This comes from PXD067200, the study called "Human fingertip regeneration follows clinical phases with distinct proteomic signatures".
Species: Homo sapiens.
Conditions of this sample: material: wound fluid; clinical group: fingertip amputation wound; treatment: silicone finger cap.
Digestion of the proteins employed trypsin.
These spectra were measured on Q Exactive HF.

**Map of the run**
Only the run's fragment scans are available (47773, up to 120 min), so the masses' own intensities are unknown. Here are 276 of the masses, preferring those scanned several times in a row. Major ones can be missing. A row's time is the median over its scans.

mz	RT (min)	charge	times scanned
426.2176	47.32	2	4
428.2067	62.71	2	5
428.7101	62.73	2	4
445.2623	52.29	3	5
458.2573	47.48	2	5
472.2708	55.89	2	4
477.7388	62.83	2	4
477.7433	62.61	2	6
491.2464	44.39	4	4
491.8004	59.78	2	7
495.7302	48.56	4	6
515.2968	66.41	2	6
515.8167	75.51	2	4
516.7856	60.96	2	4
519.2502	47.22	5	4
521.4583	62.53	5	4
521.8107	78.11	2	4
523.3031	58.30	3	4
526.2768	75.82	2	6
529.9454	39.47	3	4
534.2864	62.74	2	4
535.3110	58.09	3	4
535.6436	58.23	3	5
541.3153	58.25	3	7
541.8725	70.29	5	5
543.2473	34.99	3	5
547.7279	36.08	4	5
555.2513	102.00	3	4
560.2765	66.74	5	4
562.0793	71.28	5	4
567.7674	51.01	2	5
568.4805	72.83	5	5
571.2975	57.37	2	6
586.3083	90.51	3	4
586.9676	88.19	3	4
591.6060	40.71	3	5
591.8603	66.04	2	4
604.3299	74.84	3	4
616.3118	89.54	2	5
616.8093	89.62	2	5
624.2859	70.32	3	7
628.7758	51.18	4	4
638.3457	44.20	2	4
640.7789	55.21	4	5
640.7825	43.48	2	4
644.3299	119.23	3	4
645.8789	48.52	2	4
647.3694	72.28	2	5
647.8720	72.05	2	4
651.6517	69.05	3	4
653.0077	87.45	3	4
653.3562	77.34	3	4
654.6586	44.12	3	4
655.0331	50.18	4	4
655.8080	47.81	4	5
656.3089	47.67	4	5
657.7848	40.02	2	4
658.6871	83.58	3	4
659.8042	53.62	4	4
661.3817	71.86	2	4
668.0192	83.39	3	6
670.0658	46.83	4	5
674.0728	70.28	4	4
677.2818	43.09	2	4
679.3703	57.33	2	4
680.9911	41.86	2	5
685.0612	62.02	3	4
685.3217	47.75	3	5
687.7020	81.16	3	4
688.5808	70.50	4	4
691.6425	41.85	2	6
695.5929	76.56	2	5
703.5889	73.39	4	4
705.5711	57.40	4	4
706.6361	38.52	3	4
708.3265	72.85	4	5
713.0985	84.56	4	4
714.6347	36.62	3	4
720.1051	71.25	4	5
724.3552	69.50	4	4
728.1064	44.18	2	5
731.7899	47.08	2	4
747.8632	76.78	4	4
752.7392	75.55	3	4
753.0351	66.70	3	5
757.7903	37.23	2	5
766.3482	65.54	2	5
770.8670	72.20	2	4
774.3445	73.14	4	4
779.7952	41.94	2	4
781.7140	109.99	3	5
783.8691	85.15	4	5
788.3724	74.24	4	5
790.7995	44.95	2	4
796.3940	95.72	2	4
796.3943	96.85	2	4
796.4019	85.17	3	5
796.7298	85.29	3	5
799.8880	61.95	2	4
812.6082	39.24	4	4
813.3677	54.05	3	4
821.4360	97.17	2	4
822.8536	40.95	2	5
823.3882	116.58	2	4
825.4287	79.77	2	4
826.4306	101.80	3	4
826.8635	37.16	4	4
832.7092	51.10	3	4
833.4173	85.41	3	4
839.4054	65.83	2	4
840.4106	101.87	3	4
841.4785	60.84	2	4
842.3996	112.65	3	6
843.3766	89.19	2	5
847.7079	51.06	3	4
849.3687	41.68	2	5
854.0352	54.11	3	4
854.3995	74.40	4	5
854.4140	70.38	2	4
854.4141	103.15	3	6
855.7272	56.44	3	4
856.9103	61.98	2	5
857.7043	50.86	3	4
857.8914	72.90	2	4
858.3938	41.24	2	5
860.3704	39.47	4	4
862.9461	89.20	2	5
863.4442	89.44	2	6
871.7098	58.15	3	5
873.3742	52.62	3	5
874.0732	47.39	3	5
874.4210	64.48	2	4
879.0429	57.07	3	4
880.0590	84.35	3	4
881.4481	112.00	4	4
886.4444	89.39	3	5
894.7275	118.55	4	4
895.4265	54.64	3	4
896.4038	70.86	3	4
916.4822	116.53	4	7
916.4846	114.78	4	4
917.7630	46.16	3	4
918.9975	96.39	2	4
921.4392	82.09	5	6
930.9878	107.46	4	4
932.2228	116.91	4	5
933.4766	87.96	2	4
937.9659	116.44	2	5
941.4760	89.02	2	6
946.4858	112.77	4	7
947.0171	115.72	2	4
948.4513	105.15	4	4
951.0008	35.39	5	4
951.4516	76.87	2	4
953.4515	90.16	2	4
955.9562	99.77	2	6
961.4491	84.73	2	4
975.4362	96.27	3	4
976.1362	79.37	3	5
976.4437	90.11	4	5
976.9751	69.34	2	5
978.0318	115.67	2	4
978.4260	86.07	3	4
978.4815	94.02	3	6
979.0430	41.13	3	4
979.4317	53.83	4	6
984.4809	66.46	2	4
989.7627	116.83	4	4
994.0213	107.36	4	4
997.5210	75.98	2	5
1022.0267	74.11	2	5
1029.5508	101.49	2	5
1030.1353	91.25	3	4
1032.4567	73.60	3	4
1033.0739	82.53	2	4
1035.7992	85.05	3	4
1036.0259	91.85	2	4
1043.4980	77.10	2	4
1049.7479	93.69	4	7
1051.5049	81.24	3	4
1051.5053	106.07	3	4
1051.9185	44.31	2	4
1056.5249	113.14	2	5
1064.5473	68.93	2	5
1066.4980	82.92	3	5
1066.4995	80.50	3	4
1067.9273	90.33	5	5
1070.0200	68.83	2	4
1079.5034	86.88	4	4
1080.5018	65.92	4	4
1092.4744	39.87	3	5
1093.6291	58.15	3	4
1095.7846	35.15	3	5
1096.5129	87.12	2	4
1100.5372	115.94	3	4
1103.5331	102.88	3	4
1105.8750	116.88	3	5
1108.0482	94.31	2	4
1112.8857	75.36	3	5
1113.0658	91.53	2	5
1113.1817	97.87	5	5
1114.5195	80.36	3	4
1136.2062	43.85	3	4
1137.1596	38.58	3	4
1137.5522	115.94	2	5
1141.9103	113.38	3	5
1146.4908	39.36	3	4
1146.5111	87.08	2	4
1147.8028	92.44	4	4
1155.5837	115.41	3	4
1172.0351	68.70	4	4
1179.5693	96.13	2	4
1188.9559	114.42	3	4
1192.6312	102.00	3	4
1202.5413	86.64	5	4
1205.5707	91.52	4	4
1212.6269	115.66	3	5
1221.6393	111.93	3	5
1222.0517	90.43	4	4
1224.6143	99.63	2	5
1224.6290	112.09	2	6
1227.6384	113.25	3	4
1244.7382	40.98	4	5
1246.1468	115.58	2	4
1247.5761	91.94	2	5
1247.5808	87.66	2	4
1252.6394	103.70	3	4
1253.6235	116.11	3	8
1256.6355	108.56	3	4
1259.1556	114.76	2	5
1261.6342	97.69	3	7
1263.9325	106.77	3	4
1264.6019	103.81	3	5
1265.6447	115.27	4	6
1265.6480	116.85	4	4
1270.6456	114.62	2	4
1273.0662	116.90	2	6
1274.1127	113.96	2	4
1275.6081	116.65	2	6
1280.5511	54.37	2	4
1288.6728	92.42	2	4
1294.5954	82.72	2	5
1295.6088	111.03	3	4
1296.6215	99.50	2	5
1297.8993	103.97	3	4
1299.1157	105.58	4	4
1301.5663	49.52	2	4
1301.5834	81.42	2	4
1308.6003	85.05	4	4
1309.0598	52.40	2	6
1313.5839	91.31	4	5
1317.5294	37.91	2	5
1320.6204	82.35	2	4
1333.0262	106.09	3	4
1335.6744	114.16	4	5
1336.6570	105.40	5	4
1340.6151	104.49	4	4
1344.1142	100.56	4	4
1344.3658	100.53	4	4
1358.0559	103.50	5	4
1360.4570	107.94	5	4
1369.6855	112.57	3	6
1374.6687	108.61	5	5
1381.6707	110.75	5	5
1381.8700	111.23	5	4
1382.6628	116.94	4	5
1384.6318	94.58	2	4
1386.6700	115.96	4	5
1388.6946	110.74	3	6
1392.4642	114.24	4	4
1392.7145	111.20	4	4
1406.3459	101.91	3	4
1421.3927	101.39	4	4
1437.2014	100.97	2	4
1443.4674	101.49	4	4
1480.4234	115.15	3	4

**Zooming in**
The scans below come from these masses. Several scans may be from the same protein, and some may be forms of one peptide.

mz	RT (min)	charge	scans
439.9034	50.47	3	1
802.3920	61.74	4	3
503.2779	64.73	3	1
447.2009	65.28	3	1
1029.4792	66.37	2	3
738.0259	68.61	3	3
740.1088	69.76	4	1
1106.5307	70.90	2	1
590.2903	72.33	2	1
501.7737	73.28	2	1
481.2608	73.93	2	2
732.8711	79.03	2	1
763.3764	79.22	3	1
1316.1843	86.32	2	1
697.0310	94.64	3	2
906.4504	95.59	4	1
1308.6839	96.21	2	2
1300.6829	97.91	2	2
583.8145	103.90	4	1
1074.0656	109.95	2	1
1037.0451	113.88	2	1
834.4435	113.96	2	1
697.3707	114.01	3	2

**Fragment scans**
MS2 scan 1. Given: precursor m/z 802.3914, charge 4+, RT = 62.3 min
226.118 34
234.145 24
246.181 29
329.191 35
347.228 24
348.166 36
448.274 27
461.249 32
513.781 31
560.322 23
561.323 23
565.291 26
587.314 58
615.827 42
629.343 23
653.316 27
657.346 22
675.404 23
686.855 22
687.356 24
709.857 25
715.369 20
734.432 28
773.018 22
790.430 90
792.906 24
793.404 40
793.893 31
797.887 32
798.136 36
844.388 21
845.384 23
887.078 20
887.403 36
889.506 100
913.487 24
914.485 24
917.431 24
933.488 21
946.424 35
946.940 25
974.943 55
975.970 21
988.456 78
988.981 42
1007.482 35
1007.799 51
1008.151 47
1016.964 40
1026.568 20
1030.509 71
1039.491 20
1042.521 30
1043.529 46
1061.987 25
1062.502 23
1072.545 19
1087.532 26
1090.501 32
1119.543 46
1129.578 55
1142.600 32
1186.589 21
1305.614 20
Peak identities: 246.18 is y2 | 347.23 is y3 | 448.27 is y4 | 675.40 is y6 | 790.43 is y7 | 889.51 is y8 | 1026.57 is y9 | 513.78 is y9(2+) | 587.31 is y10(2+) | 946.42 is y16(2+) | 1039.49 is y17(2+) | 1007.80 is y24(3+) | 657.35 is b5 | 1030.51 is b8 | 1129.58 is b9 | 565.29 is b9(2+) | 887.40 is b21(3+) | 797.89 is precursor-H2O(4+) | 798.14 is precursor-NH3(4+)
ID: GKWERPFEVK[Carboxymethyl]DTEEEDFHVDQVTTVK
Certainty: 0.40
Also possible: none close

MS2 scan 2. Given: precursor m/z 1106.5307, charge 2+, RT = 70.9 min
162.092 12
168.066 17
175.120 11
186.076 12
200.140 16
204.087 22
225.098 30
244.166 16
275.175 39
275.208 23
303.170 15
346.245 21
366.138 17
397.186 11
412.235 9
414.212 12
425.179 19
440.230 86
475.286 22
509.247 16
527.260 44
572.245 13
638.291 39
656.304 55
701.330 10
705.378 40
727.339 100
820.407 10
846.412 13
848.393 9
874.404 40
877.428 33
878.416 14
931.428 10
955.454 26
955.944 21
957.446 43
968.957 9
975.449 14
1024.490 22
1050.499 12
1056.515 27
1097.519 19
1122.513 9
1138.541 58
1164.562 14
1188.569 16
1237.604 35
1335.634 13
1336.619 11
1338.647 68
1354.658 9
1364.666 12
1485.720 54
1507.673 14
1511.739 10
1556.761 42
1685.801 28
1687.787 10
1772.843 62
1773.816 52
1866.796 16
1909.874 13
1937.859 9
Peak identities: 275.21 is y2 | 346.25 is y3 | 475.29 is y4 | 705.38 is y6 | 820.41 is y7 | 877.43 is y8 | 1024.49 is y9 | 1138.54 is y10 | 1237.60 is y11 | 1338.65 is y12 | 1485.72 is y13 | 1556.76 is y14 | 1685.80 is y15 | 1772.84 is y16 | 1909.87 is y17 | 955.45 is y17(2+) | 303.17 is b2 | 440.23 is b3 | 527.26 is b4 | 656.30 is b5 | 727.34 is b6 | 874.40 is b7 | 975.45 is b8 | 1188.57 is b10 | 1335.63 is b11 | 1507.67 is b13 | 1866.80 is b16 | 1937.86 is b17 | 878.42 is y16-NH3(2+) | 509.25 is b4-H2O | 638.29 is b5-H2O | 957.45 is b8-H2O | 1056.52 is b9-H2O | 275.18 is a2 | 412.24 is a3 | 846.41 is a7 | 1097.52 is precursor-H2O(2+) | 200.14 is AK internal | 225.10 is HS internal | 425.18 is HSEA internal
ID: [Delta:H(2)C(2)]-LYHSEAFTVNFGDTEEAKK
Certainty: 0.90
Also possible: none close

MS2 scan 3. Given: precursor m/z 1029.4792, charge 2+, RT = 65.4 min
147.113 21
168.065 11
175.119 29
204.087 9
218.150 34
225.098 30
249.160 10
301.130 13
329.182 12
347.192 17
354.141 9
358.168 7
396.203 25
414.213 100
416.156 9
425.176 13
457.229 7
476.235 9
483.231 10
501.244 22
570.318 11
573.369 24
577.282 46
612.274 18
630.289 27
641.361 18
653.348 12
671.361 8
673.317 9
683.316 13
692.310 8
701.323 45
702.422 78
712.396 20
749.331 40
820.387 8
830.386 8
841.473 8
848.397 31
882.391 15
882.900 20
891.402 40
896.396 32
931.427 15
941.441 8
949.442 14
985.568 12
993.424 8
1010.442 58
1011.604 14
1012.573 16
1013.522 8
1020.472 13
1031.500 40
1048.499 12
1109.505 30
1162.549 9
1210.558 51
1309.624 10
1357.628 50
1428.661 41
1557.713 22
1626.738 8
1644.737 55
Peak identities: 147.11 is y1 | 218.15 is y2 | 347.19 is y3 | 476.24 is y4 | 577.28 is y5 | 692.31 is y6 | 749.33 is y7 | 896.40 is y8 | 1010.44 is y9 | 1109.51 is y10 | 1210.56 is y11 | 1357.63 is y12 | 1428.66 is y13 | 1557.71 is y14 | 1644.74 is y15 | 891.40 is y16(2+) | 414.21 is b3 | 501.24 is b4 | 630.29 is b5 | 701.32 is b6 | 848.40 is b7 | 949.44 is b8 | 1048.50 is b9 | 1162.55 is b10 | 1309.62 is b11 | 329.18 is y3-H2O | 993.42 is y9-NH3 | 1626.74 is y15-H2O | 882.39 is y16-H2O(2+) | 396.20 is b3-H2O | 483.23 is b4-H2O | 612.27 is b5-H2O | 683.32 is b6-H2O | 830.39 is b7-H2O | 931.43 is b8-H2O | 249.16 is a2 | 1020.47 is precursor-H2O(2+) | 225.10 is HS internal | 301.13 is YH internal | 354.14 is HSE internal | 425.18 is HSEA internal | 882.90 is y16-H2O(2+) iso1
ID: LYHSEAFTVNFGDTEEAK
Certainty: 0.99
Also possible: none close

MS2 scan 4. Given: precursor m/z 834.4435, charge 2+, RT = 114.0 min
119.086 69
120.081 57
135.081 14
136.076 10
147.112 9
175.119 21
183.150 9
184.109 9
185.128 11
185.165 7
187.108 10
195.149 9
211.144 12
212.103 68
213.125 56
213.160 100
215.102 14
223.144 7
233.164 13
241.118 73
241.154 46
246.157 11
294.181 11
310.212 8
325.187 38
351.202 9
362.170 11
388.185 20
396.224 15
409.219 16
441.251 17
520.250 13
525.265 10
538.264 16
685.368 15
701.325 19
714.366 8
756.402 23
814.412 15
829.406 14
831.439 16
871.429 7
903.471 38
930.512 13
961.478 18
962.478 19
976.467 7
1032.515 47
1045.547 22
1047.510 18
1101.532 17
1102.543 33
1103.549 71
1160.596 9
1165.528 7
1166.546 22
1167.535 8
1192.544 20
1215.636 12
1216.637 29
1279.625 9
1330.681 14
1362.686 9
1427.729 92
Peak identities: 175.12 is y1 | 685.37 is y5 | 756.40 is y6 | 903.47 is y7 | 1032.52 is y8 | 1103.55 is y9 | 1216.64 is y10 | 1427.73 is y12 | 714.37 is y12(2+) | 241.15 is b2 | 223.14 is b2-H2O | 213.16 is a2 | 310.21 is a3 | 325.19 is PNL internal | 396.22 is PNLA internal | 525.27 is PNLAE internal | 120.08 is imm. F | 136.08 is imm. Y
ID: [Delta:H(2)C(2)]-ITPNLAEFAFSLYR
Certainty: 0.80
Also possible: none close

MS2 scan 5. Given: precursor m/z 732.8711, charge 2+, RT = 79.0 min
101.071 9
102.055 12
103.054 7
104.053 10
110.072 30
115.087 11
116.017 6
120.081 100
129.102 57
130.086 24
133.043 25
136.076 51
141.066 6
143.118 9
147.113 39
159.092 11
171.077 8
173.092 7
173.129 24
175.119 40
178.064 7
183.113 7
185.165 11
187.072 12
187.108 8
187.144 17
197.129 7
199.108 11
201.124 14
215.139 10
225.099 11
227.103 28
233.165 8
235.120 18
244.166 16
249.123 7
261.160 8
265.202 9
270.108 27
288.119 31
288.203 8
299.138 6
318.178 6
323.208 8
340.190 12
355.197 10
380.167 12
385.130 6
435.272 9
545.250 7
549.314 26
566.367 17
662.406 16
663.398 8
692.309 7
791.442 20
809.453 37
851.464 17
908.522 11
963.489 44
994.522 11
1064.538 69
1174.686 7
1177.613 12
Peak identities: 175.12 is y1 | 288.20 is y2 | 435.27 is y3 | 549.31 is y4 | 791.44 is y6 | 963.49 is y7 | 1064.54 is y8 | 1177.61 is y9 | 187.07 is b2 | 288.12 is b3 | 270.11 is b3-H2O | 102.06 is imm. E | 120.08 is imm. F
ID: ADTLTD[Carbamidomethyl]EINFLR
Certainty: 0.75
Also possible: none close

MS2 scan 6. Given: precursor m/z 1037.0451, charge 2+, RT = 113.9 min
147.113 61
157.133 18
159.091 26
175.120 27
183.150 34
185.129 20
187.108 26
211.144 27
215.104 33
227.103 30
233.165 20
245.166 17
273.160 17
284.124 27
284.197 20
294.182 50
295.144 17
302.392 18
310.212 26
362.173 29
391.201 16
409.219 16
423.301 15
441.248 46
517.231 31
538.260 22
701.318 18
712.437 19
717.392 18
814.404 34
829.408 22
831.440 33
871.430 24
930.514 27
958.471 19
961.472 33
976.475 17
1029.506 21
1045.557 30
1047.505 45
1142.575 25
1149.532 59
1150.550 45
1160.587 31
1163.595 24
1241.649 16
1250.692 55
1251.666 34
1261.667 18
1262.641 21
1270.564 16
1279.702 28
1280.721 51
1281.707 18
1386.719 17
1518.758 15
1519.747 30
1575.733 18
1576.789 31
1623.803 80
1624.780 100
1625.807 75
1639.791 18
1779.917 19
Peak identities: 147.11 is y1 | 294.18 is y2 | 441.25 is y3 | 717.39 is y5 | 814.40 is y6 | 829.41 is b7 | 976.48 is b8 | 1047.51 is b9 | 1160.59 is b10 | 1519.75 is b13 | 1779.92 is b15 | 958.47 is b8-H2O | 1029.51 is b9-H2O | 1142.58 is b10-H2O | 1241.65 is b11-H2O | 284.20 is ALV internal
ID: ELDRDTVFALVN[Ammonia-loss]YIFFK
Certainty: 0.40
Also possible: none close

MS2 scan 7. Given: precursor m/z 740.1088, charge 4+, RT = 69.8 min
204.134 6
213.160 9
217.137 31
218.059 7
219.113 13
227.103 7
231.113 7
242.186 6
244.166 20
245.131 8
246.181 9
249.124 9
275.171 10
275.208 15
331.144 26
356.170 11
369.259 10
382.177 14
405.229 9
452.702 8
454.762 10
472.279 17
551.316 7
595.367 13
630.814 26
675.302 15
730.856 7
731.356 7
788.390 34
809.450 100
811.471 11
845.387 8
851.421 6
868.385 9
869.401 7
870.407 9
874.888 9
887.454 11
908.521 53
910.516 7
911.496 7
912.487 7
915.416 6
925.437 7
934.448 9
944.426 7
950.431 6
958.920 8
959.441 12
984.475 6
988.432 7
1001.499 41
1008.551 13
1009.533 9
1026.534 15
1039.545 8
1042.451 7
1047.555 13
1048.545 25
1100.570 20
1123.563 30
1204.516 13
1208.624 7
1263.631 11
Peak identities: 675.30 is y5 | 788.39 is y6 | 887.45 is y7 | 1001.50 is y8 | 1100.57 is y9 | 1263.63 is y10 | 984.48 is y8-NH3
ID: FN[Deamidated]TANDDNVTQVRAFYVNVLNEEQR
Certainty: 0.30
Also possible: FNTANDDNVTQVRAFYVNVLNEEQR selected as M+1 - 0.25; FNTANDDN[Deamidated]VTQVRAFYVNVLNEEQR - 0.15; FNTAN[Deamidated]DDNVTQVRAFYVNVLNEEQR - 0.15

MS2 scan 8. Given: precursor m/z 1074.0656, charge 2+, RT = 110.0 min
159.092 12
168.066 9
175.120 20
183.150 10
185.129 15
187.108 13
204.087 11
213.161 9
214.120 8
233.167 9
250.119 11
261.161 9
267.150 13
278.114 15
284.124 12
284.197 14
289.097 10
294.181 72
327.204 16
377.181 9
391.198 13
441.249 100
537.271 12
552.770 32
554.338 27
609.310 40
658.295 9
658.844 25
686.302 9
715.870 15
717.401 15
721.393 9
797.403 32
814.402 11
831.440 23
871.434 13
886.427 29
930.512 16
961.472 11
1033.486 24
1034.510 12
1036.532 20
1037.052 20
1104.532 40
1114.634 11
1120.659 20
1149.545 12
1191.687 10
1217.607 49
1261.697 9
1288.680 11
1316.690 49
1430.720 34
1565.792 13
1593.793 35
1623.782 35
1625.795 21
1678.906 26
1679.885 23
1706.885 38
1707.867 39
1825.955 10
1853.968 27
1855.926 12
Peak identities: 294.18 is y2 | 441.25 is y3 | 554.34 is y4 | 717.40 is y5 | 831.44 is y6 | 930.51 is y7 | 1114.63 is y9 | 1261.70 is y10 | 686.30 is b5 | 886.43 is b7 | 1033.49 is b8 | 1104.53 is b9 | 552.77 is b9(2+) | 1217.61 is b10 | 609.31 is b10(2+) | 1316.69 is b11 | 658.84 is b11(2+) | 1430.72 is b12 | 715.87 is b12(2+) | 1593.79 is b13 | 797.40 is b13(2+) | 1706.89 is b14 | 1853.97 is b15 | 814.40 is y6-NH3 | 1565.79 is a13 | 1825.96 is a15 | 185.13 is AL internal | 213.16 is LV internal | 214.12 is VN internal | 250.12 is NY-CO internal | 261.16 is IF internal | 278.11 is NY internal | 284.20 is ALV internal | 327.20 is LVN internal | 377.18 is VNY internal | 391.20 is NYI internal
ID: ELDRD[Carbamidomethyl]TVFALVNYIFFK
Certainty: 0.25
Also possible: ELD[Carbamidomethyl]RDTVFALVNYIFFK - 0.25; E[Carbamidomethyl]LDRDTVFALVNYIFFK - 0.15

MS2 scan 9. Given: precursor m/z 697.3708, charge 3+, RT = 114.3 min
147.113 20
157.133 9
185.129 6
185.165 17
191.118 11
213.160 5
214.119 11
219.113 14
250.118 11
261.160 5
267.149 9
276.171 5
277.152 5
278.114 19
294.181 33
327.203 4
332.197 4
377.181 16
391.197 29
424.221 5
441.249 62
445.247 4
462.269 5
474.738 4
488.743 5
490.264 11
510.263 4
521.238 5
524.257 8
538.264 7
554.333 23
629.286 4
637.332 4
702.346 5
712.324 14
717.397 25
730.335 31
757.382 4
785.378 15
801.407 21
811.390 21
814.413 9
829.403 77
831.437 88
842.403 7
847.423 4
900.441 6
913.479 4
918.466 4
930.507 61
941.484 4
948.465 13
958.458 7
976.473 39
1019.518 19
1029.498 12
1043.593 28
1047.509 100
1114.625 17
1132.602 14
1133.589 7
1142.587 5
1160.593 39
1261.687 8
Peak identities: 147.11 is y1 | 294.18 is y2 | 441.25 is y3 | 554.33 is y4 | 717.40 is y5 | 831.44 is y6 | 930.51 is y7 | 1043.59 is y8 | 1114.63 is y9 | 1261.69 is y10 | 629.29 is b5 | 730.34 is b6 | 829.40 is b7 | 976.47 is b8 | 488.74 is b8(2+) | 1047.51 is b9 | 524.26 is b9(2+) | 1160.59 is b10 | 276.17 is y2-H2O | 277.15 is y2-NH3 | 424.22 is y3-NH3 | 814.41 is y6-NH3 | 913.48 is y7-NH3 | 712.32 is b6-H2O | 811.39 is b7-H2O | 958.46 is b8-H2O | 1029.50 is b9-H2O | 1142.59 is b10-H2O | 801.41 is a7 | 1019.52 is a9 | 1132.60 is a10 | 157.13 is AL-CO internal | 185.13 is AL internal | 185.17 is LV-CO internal | 191.12 is FA-CO internal | 213.16 is LV internal | 214.12 is VN internal | 219.11 is FA internal | 250.12 is NY-CO internal | 261.16 is IF internal | 278.11 is NY internal | 327.20 is LVN internal | 332.20 is FAL internal | 377.18 is VNY internal | 391.20 is NYI internal | 490.26 is LVNY internal | 538.26 is NYIF internal
ID: ELDRDTVFALVNYIFFK
Certainty: 0.99
Also possible: none close

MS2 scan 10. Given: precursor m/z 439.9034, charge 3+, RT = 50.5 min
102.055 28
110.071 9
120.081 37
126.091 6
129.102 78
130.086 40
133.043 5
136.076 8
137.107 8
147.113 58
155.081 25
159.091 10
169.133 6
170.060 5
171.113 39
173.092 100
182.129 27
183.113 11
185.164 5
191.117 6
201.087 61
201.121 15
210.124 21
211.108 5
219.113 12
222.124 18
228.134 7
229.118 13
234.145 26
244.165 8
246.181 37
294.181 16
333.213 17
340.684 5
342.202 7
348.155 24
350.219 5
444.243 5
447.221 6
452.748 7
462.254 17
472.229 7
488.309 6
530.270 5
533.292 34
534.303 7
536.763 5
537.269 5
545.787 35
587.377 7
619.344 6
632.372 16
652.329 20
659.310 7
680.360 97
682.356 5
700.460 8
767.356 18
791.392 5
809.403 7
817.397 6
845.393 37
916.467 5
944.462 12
Peak identities: 147.11 is y1 | 246.18 is y2 | 619.34 is y5 | 452.75 is y7(2+) | 545.79 is y8(2+) | 228.13 is b2 | 536.76 is b8(2+) | 129.10 is y1-H2O | 130.09 is y1-NH3 | 537.27 is y8-NH3(2+) | 210.12 is b2-H2O | 211.11 is b2-NH3 | 472.23 is WER internal | 530.27 is ERPF internal | 102.06 is imm. E | 120.08 is imm. F | 159.09 is imm. W
ID: [Acetyl]-GKWERPFEVK
Certainty: 0.50
Also possible: GK[Acetyl]WERPFEVK - 0.30

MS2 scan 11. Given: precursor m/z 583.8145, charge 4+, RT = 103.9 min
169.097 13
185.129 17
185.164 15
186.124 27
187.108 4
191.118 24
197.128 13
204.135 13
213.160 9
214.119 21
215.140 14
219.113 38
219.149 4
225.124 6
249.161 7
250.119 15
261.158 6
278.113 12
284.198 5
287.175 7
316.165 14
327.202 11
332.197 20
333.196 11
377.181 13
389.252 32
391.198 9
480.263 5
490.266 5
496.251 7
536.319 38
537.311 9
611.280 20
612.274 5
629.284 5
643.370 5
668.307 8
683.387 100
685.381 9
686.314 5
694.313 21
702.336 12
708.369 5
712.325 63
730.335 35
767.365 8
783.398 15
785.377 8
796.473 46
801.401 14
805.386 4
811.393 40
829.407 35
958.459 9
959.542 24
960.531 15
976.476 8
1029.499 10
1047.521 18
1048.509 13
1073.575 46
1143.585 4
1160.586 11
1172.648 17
Against scan 9, the neutral mass is about 242.14 Da heavier. Recurring here: that scan's b5, b6, b7, b8, b9 and b10. Moved by the same mass: scan 9's y1 to 389.25 (y3 here), y2 to 536.32 (y4 here), y3 to 683.39 (y5 here), y4 to 796.47 (y6 here), y5 to 959.54 (y7 here).
Peak identities: 204.14 is y2 | 389.25 is y3 | 536.32 is y4 | 683.39 is y5 | 796.47 is y6 | 959.54 is y7 | 1073.58 is y8 | 1172.65 is y9 | 643.37 is y10(2+) | 629.28 is b5 | 730.34 is b6 | 829.41 is b7 | 976.48 is b8 | 1047.52 is b9 | 1160.59 is b10 | 186.12 is y2-H2O | 187.11 is y2-NH3 | 225.12 is b2-H2O | 496.25 is b4-H2O | 611.28 is b5-H2O | 712.33 is b6-H2O | 811.39 is b7-H2O | 958.46 is b8-H2O | 1029.50 is b9-H2O | 215.14 is a2 | 185.13 is AL internal | 185.16 is LV-CO internal | 191.12 is FA-CO internal | 213.16 is LV internal | 214.12 is VN internal | 219.11 is FA internal | 250.12 is NY-CO internal | 261.16 is IF internal | 278.11 is NY internal | 284.20 is ALV internal | 327.20 is LVN internal | 332.20 is FAL internal | 333.20 is FK[Carbamidomethyl] internal | 377.18 is VNY internal | 391.20 is NYI internal | 480.26 is FFK[Carbamidomethyl] internal | 490.27 is LVNY internal
ID: ELDRDTVFALVNYIFFK[Carbamidomethyl]GK
Certainty: 0.70
Also possible: none close

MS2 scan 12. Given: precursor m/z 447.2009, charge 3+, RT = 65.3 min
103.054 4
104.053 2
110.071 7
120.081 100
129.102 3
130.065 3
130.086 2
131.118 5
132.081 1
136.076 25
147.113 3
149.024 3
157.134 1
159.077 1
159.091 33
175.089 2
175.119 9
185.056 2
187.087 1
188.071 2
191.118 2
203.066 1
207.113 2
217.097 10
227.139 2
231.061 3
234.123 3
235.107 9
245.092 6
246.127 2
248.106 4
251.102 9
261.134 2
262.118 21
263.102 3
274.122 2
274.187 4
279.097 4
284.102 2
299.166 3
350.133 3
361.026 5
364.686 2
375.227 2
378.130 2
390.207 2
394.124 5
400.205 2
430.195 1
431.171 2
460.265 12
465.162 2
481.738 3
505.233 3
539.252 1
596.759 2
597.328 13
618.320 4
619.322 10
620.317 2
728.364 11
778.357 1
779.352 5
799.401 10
Peak identities: 175.12 is y1 | 274.19 is y2 | 460.27 is y3 | 597.33 is y4 | 299.17 is y4(2+) | 728.36 is y5 | 364.69 is y5(2+) | 799.40 is y6 | 400.21 is y6(2+) | 481.74 is y7(2+) | 539.25 is y8(2+) | 596.76 is y9(2+) | 263.10 is b2 | 378.13 is b3 | 245.09 is b2-H2O | 235.11 is a2 | 350.13 is a3 | 203.07 is DD-CO internal | 231.06 is DD internal | 251.10 is DY-CO internal | 279.10 is DY internal | 394.12 is DDY internal | 465.16 is DDYA internal | 104.05 is imm. M | 110.07 is imm. H | 120.08 is imm. F | 136.08 is imm. Y | 159.09 is imm. W
ID: FDDYAMHWVR
Certainty: 0.99
Also possible: none close

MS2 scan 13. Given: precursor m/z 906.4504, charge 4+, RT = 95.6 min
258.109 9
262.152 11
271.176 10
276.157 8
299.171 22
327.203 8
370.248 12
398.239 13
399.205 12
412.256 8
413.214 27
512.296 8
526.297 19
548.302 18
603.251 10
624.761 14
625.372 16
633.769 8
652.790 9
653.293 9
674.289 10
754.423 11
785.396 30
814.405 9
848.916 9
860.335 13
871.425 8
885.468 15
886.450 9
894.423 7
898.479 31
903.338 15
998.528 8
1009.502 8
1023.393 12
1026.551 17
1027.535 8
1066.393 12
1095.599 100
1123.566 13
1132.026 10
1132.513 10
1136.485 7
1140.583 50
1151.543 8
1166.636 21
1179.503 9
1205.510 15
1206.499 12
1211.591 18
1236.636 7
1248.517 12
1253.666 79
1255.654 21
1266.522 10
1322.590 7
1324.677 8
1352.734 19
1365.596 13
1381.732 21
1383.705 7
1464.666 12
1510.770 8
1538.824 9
Peak identities: 262.15 is y2 | 399.21 is y3 | 512.30 is y4 | 625.37 is y5 | 754.42 is y6 | 885.47 is y7 | 998.53 is y8 | 1095.60 is y9 | 548.30 is y9(2+) | 1166.64 is y10 | 1253.67 is y11 | 1381.73 is y13 | 1510.77 is y14 | 848.92 is y16(2+) | 299.17 is b4 | 398.24 is b5 | 871.43 is b17(2+) | 1236.64 is y11-NH3 | 271.18 is a4 | 258.11 is AAD internal
ID: VAAGVLC[Carbamidomethyl]ELAQDKEAADAIDAEGASAPLMELLHSR selected as M+1
Certainty: 0.55
Also possible: VAAGVLC[Carbamidomethyl]ELAQ[Deamidated]DKEAADAIDAEGASAPLMELLHSR - 0.25

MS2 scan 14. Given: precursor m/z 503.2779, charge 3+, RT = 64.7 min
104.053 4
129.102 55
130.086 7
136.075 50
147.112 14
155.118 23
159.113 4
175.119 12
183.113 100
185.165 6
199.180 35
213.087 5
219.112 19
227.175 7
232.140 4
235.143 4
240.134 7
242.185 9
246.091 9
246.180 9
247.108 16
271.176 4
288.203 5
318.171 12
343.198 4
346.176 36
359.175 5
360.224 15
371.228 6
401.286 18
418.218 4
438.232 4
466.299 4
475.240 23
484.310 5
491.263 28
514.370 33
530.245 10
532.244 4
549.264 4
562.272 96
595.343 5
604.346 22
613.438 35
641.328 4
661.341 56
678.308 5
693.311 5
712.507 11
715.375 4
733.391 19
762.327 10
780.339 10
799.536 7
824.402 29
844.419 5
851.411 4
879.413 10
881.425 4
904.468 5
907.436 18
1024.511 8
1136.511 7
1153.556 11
Peak identities: 147.11 is y1 | 246.18 is y2 | 360.22 is y3 | 491.26 is y4 | 604.35 is y5 | 733.39 is y6 | 1024.51 is y8 | 1153.56 is y9 | 641.33 is y10(2+) | 227.18 is b2 | 484.31 is b4 | 904.47 is b7 | 129.10 is y1-H2O | 130.09 is y1-NH3 | 343.20 is y3-NH3 | 715.38 is y6-H2O | 844.42 is y7-NH3 | 466.30 is b4-H2O | 199.18 is a2 | 359.18 is LMN internal | 371.23 is LKE internal | 549.26 is KEYQ internal | 104.05 is imm. M | 136.08 is imm. Y
ID: LLKEYQELMNVK
Certainty: 0.99
Also possible: none close

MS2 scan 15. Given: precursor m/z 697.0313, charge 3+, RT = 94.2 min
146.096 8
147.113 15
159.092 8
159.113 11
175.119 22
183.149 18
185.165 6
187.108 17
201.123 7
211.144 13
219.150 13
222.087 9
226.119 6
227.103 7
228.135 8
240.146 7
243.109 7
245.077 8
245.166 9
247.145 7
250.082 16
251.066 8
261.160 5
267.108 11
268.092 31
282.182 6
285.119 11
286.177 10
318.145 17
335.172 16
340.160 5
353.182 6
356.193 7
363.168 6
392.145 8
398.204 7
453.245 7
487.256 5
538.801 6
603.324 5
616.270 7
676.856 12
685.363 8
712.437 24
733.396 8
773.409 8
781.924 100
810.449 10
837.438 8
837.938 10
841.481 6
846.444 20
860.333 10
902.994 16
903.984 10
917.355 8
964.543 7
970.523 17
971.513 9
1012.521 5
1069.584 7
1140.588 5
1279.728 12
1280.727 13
Peak identities: 175.12 is y1 | 538.80 is y8(2+) | 603.32 is y9(2+) | 676.86 is y10(2+) | 733.40 is y11(2+) | 781.92 is y12(2+) | 846.44 is y13(2+) | 902.99 is y14(2+) | 285.12 is b2 | 398.20 is b3 | 773.41 is y12-NH3(2+) | 837.44 is y13-H2O(2+) | 837.94 is y13-NH3(2+) | 267.11 is b2-H2O | 268.09 is b2-NH3 | 487.26 is EPLF internal
ID: [Acetyl]-QNLEPLFEQYINNLRR
Certainty: 0.85
Also possible: none close

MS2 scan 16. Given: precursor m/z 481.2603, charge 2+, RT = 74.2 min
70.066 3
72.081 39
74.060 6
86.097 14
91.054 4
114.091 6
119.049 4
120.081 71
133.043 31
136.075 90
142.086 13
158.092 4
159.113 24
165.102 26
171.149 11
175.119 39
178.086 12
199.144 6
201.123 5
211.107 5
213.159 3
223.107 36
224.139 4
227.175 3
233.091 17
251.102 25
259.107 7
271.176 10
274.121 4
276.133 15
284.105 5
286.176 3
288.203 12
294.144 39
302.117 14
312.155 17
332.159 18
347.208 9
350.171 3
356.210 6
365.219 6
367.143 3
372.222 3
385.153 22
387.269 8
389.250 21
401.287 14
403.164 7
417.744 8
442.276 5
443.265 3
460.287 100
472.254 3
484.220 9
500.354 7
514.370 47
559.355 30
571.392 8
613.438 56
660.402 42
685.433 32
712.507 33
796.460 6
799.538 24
Peak identities: 175.12 is y1 | 288.20 is y2 | 389.25 is y3 | 460.29 is y4 | 559.36 is y5 | 660.40 is y6 | 302.12 is b3 | 403.16 is b4 | 158.09 is y1-NH3 | 271.18 is y2-NH3 | 372.22 is y3-NH3 | 442.28 is y4-H2O | 443.27 is y4-NH3 | 796.46 is y8-H2O | 284.11 is b3-H2O | 385.15 is b4-H2O | 484.22 is b5-H2O | 274.12 is a3 | 472.25 is precursor-H2O(2+) | 286.18 is ATL internal | 70.07 is imm. P | 72.08 is imm. V | 74.06 is imm. T | 86.10 is imm. L/I
ID: M[Oxidation]PGTVATLR
Certainty: 0.99
Also possible: none close
Probable co-eluting peptide: FQNALLVR, 2+, precursor 480.78. Ions: 276.13 is b2 | 387.27 is y3 | 500.35 is y4 | 571.39 is y5 | 685.43 is y6

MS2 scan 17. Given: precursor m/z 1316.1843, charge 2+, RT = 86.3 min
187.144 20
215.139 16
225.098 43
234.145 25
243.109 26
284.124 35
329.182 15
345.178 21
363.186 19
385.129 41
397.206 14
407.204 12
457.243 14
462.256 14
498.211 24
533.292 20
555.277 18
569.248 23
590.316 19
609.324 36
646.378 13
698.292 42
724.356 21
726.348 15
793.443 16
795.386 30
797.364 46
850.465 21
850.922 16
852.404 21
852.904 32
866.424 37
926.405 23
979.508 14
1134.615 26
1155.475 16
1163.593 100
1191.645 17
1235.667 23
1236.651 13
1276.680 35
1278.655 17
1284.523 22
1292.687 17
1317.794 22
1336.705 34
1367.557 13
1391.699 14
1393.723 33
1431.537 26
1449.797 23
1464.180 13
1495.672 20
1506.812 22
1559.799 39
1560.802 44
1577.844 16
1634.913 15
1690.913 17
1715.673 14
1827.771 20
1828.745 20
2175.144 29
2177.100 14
Peak identities: 533.29 is y5 | 646.38 is y6 | 793.44 is y7 | 1134.62 is y11 | 1235.67 is y12 | 1336.71 is y13 | 1449.80 is y14 | 1577.84 is y15 | 1690.91 is y16 | 2175.14 is y20 | 215.14 is b2 | 329.18 is b3 | 457.24 is b4 | 726.35 is b6 | 609.32 is y12-H2O(2+) | 1560.80 is y15-NH3 | 1278.66 is b11-NH3 | 187.14 is a2
ID: TLNQPD[Carbamidomethyl]SQLQLTTGNGLFLSEGLK
Certainty: 0.70
Also possible: none close

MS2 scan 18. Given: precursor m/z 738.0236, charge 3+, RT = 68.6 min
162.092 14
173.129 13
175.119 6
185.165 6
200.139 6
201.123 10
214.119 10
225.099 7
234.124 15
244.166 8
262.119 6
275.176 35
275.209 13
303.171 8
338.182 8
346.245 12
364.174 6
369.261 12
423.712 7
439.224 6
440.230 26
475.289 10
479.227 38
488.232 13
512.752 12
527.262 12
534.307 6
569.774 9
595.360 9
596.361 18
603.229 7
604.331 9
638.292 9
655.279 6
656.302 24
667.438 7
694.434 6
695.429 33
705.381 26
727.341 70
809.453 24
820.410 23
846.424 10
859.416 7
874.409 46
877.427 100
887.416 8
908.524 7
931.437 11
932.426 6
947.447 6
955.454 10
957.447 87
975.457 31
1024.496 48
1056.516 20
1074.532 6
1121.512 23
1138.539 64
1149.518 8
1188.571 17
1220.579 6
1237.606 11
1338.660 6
Same neutral mass as scan 2, at another charge, but 2 min earlier. The peaks in common include that scan's y6, y7, y8, y9, y10, y11, y12 and y17(2+).
Peak identities: 275.21 is y2 | 346.25 is y3 | 475.29 is y4 | 604.33 is y5 | 705.38 is y6 | 820.41 is y7 | 877.43 is y8 | 1024.50 is y9 | 512.75 is y9(2+) | 1138.54 is y10 | 569.77 is y10(2+) | 1237.61 is y11 | 1338.66 is y12 | 955.45 is y17(2+) | 303.17 is b2 | 440.23 is b3 | 527.26 is b4 | 656.30 is b5 | 727.34 is b6 | 364.17 is b6(2+) | 874.41 is b7 | 975.46 is b8 | 488.23 is b8(2+) | 1074.53 is b9 | 1188.57 is b10 | 859.42 is y8-H2O | 1121.51 is y10-NH3 | 1220.58 is y11-NH3 | 638.29 is b5-H2O | 957.45 is b8-H2O | 479.23 is b8-H2O(2+) | 1056.52 is b9-H2O | 275.18 is a2 | 173.13 is TV-CO internal | 200.14 is AK internal | 201.12 is TV internal | 214.12 is VN internal | 225.10 is HS internal | 234.12 is NF-CO internal | 262.12 is NF internal
ID: [Delta:H(2)C(2)]-LYHSEAFTVNFGDTEEAKK
Certainty: 0.90
Also possible: none close

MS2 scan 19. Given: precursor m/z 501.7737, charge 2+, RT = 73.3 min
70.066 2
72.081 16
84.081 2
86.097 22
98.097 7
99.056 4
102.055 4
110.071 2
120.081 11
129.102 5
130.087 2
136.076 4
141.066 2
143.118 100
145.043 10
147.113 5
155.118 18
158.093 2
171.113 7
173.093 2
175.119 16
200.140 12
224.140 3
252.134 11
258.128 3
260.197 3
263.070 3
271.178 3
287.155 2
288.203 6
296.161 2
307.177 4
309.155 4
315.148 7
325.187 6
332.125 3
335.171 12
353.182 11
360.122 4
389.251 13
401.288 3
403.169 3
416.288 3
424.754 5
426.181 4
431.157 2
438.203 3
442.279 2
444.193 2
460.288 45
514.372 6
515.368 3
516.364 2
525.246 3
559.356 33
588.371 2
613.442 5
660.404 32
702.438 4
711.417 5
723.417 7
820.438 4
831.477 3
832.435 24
Against scan 16, the neutral mass is about 41.03 Da heavier. Recurring here: scan 16's y1, y2, y3, y4, y5 and y6. Shifted by that mass: that scan's b4 to 444.19.
Peak identities: 175.12 is y1 | 288.20 is y2 | 389.25 is y3 | 460.29 is y4 | 559.36 is y5 | 660.40 is y6 | 444.19 is b4 | 158.09 is y1-NH3 | 271.18 is y2-NH3 | 442.28 is y4-H2O | 426.18 is b4-H2O | 525.25 is b5-H2O | 258.13 is a2 | 315.15 is a3 | 70.07 is imm. P | 72.08 is imm. V | 86.10 is imm. L/I
ID: [Carbamidomethyl]-MPGTVATLR
Certainty: 0.70
Also possible: none close

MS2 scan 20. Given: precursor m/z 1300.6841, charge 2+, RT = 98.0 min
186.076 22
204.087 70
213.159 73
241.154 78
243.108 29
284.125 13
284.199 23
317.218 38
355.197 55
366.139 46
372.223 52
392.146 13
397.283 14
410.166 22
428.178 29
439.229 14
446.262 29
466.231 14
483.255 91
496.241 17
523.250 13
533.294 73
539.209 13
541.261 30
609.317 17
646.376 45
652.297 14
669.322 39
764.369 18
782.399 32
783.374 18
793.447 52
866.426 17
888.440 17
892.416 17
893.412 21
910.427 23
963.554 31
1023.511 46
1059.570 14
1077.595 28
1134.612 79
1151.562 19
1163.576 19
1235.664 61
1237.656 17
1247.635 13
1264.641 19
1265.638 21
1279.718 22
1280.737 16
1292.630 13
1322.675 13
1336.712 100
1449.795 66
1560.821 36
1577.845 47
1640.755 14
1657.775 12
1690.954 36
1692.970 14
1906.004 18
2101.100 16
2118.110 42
Peak identities: none made
ID: unknown

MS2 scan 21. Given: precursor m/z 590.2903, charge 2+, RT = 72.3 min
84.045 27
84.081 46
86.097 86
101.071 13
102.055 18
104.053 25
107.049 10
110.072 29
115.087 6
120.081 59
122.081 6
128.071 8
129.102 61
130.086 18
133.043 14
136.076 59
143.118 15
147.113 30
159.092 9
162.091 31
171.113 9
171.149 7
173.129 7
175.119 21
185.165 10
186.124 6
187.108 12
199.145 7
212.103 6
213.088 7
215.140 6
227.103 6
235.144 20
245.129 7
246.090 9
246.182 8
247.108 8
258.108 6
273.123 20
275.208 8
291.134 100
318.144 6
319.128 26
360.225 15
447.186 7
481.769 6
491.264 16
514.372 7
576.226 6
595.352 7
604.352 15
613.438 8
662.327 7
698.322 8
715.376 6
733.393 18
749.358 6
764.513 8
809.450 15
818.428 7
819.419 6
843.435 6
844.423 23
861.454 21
Against scan 14, this peptide measures about 328.25 Da lighter. Recurring here: scan 14's y1, y2, y3, y4, y5 and y6. Moved by the same mass: that scan's b7 to 576.23 (b4 here).
Peak identities: 147.11 is y1 | 246.18 is y2 | 360.23 is y3 | 491.26 is y4 | 604.35 is y5 | 733.39 is y6 | 861.45 is y7 | 319.13 is b2 | 447.19 is b3 | 576.23 is b4 | 129.10 is y1-H2O | 130.09 is y1-NH3 | 715.38 is y6-H2O | 843.44 is y7-H2O | 844.42 is y7-NH3 | 128.07 is a1 | 291.13 is a2 | 246.09 is MN internal | 258.11 is QE internal | 84.05 is imm. E-H2O | 84.08 is imm. K-NH3 | 86.10 is imm. L/I | 101.07 is imm. Q | 102.06 is imm. E | 104.05 is imm. M | 136.08 is imm. Y
ID: [Delta:H(2)C(2)]-EYQELMNVK
Certainty: 0.90
Also possible: none close

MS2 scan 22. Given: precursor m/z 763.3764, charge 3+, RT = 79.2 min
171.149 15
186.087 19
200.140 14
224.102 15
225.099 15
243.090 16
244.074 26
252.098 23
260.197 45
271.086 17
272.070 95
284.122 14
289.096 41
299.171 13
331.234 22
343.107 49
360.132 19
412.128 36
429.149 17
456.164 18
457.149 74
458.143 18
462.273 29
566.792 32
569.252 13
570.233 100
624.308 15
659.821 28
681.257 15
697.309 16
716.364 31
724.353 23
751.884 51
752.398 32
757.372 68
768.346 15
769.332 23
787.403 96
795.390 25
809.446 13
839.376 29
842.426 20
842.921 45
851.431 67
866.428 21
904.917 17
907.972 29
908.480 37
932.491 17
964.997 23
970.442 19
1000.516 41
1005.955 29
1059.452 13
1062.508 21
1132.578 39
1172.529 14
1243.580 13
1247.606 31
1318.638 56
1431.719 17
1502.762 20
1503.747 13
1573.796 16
Peak identities: 260.20 is y2 | 331.23 is y3 | 462.27 is y4 | 932.49 is y8 | 1132.58 is y10 | 566.79 is y10(2+) | 1247.61 is y11 | 624.31 is y11(2+) | 1318.64 is y12 | 659.82 is y12(2+) | 1431.72 is y13 | 716.36 is y13(2+) | 1502.76 is y14 | 751.88 is y14(2+) | 1573.80 is y15 | 787.40 is y15(2+) | 851.43 is y16(2+) | 907.97 is y17(2+) | 965.00 is y18(2+) | 1000.52 is y19(2+) | 289.10 is b2 | 360.13 is b3 | 842.43 is y16-H2O(2+) | 842.92 is y16-NH3(2+) | 271.09 is b2-H2O | 272.07 is b2-NH3 | 343.11 is b3-NH3 | 456.16 is b4-H2O | 457.15 is b4-NH3 | 569.25 is b5-H2O | 570.23 is b5-NH3 | 697.31 is b6-H2O | 768.35 is b7-H2O | 769.33 is b7-NH3 | 839.38 is b8-H2O | 904.92 is b17-H2O(2+) | 970.44 is b18-H2O(2+) | 1005.96 is b19-H2O(2+) | 1062.51 is b20-H2O(2+) | 757.37 is precursor-H2O(3+) | 186.09 is AN internal | 299.17 is ANL internal | 908.48 is y17(2+) iso1
ID: QC[Carbamidomethyl]ANLQAAIADAEQRGEMALK
Certainty: 0.99
Also possible: none close

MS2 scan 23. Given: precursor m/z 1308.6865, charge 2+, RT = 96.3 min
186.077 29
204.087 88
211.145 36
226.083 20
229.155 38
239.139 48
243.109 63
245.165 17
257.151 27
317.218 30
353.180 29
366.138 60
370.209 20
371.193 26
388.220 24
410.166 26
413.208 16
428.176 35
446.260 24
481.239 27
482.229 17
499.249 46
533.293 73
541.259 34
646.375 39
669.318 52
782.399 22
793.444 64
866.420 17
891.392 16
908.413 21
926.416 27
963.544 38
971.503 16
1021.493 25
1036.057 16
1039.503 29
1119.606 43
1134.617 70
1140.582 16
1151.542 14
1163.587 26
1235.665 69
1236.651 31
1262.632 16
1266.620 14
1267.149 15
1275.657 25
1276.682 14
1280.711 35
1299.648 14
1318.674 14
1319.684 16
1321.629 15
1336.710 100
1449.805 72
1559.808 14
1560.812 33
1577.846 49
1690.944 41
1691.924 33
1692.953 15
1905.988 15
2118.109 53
Peak identities: 317.22 is y3 | 446.26 is y4 | 533.29 is y5 | 646.38 is y6 | 793.44 is y7 | 963.54 is y9 | 1134.62 is y11 | 1235.67 is y12 | 1336.71 is y13 | 1449.81 is y14 | 1577.85 is y15 | 1690.94 is y16 | 2118.11 is y20 | 257.15 is b2 | 371.19 is b3 | 499.25 is b4 | 926.42 is b8 | 1039.50 is b9 | 1319.68 is y13-NH3 | 1560.81 is y15-NH3 | 239.14 is b2-H2O | 353.18 is b3-H2O | 481.24 is b4-H2O | 482.23 is b4-NH3 | 908.41 is b8-H2O | 1021.49 is b9-H2O | 1262.63 is b11-H2O | 229.16 is a2 | 243.11 is NQ internal | 370.21 is QLQ internal | 428.18 is QPDS internal | 541.26 is PDSQL internal | 669.32 is PDSQLQ internal
ID: [Acetyl]-TLNQPDSQLQLTTGNGLFLSEGLK
Certainty: 0.50
Also possible: none close

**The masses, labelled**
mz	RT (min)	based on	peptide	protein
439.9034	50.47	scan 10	[Acetyl]-GKWERPFEVK (site uncertain)	SERPINA1
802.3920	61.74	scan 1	GKWERPFEVK[Carboxymethyl]DTEEEDFHVDQVTTVK (only a guess)	SERPINA1, if the peptide is right
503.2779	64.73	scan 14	LLKEYQELMNVK	KRT6A (or a close relative)
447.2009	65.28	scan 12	FDDYAMHWVR	IGHV3-43D (or a close relative)
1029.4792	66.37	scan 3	LYHSEAFTVNFGDTEEAK	SERPINA1
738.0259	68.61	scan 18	[Delta:H(2)C(2)]-LYHSEAFTVNFGDTEEAKK	SERPINA1
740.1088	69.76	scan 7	FN[Deamidated]TANDDNVTQVRAFYVNVLNEEQR (uncertain)	CAT
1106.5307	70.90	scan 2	[Delta:H(2)C(2)]-LYHSEAFTVNFGDTEEAKK	SERPINA1
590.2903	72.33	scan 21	[Delta:H(2)C(2)]-EYQELMNVK	KRT6A (or a close relative)
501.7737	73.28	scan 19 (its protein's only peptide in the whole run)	[Carbamidomethyl]-MPGTVATLR (uncertain)	TMEM198, if the peptide is right (rests on one peptide)
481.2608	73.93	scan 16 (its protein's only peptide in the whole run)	M[Oxidation]PGTVATLR	TMEM198 (rests on one peptide)
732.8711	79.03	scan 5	ADTLTD[Carbamidomethyl]EINFLR (uncertain)	KRT6A (or a close relative), if the peptide is right
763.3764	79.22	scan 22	QC[Carbamidomethyl]ANLQAAIADAEQRGEMALK	KRT6A (or a close relative)
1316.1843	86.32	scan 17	TLNQPD[Carbamidomethyl]SQLQLTTGNGLFLSEGLK (uncertain)	SERPINA1, if the peptide is right
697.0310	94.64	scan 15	[Acetyl]-QNLEPLFEQYINNLRR	KRT6A (or a close relative)
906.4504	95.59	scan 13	VAAGVLC[Carbamidomethyl]ELAQDKEAADAIDAEGASAPLMELLHSR selected as M+1 (uncertain)	JUP
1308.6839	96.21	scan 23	[Acetyl]-TLNQPDSQLQLTTGNGLFLSEGLK (uncertain)	SERPINA1, if the peptide is right
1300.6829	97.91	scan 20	unknown	-
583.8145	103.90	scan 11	ELDRDTVFALVNYIFFK[Carbamidomethyl]GK (uncertain)	SERPINA1, if the peptide is right
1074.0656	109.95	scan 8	ELDRD[Carbamidomethyl]TVFALVNYIFFK (only a guess)	SERPINA1, if the peptide is right
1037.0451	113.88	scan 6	ELDRDTVFALVN[Ammonia-loss]YIFFK (only a guess)	SERPINA1, if the peptide is right
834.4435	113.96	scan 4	[Delta:H(2)C(2)]-ITPNLAEFAFSLYR (uncertain)	SERPINA1, if the peptide is right
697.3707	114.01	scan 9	ELDRDTVFALVNYIFFK	SERPINA1

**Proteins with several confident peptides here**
- Scans 2, 3, 9, 10 and 18: 4 peptides of Alpha-1-antitrypsin (SERPINA1, P01009). These scans cover residues 161-179 and 199-225 of its 418 residues. Scans 1, 4, 6, 8, 11, 17 and 23 may belong here too.
- Scans 14, 15, 21 and 22: 4 peptides of Keratin, type II cytoskeletal 6A (KRT6A, P02538). These scans cover residues 208-223, 401-421 and 444-455 of its 564 residues. Each could also come from a close relative. Scan 5 may belong here too.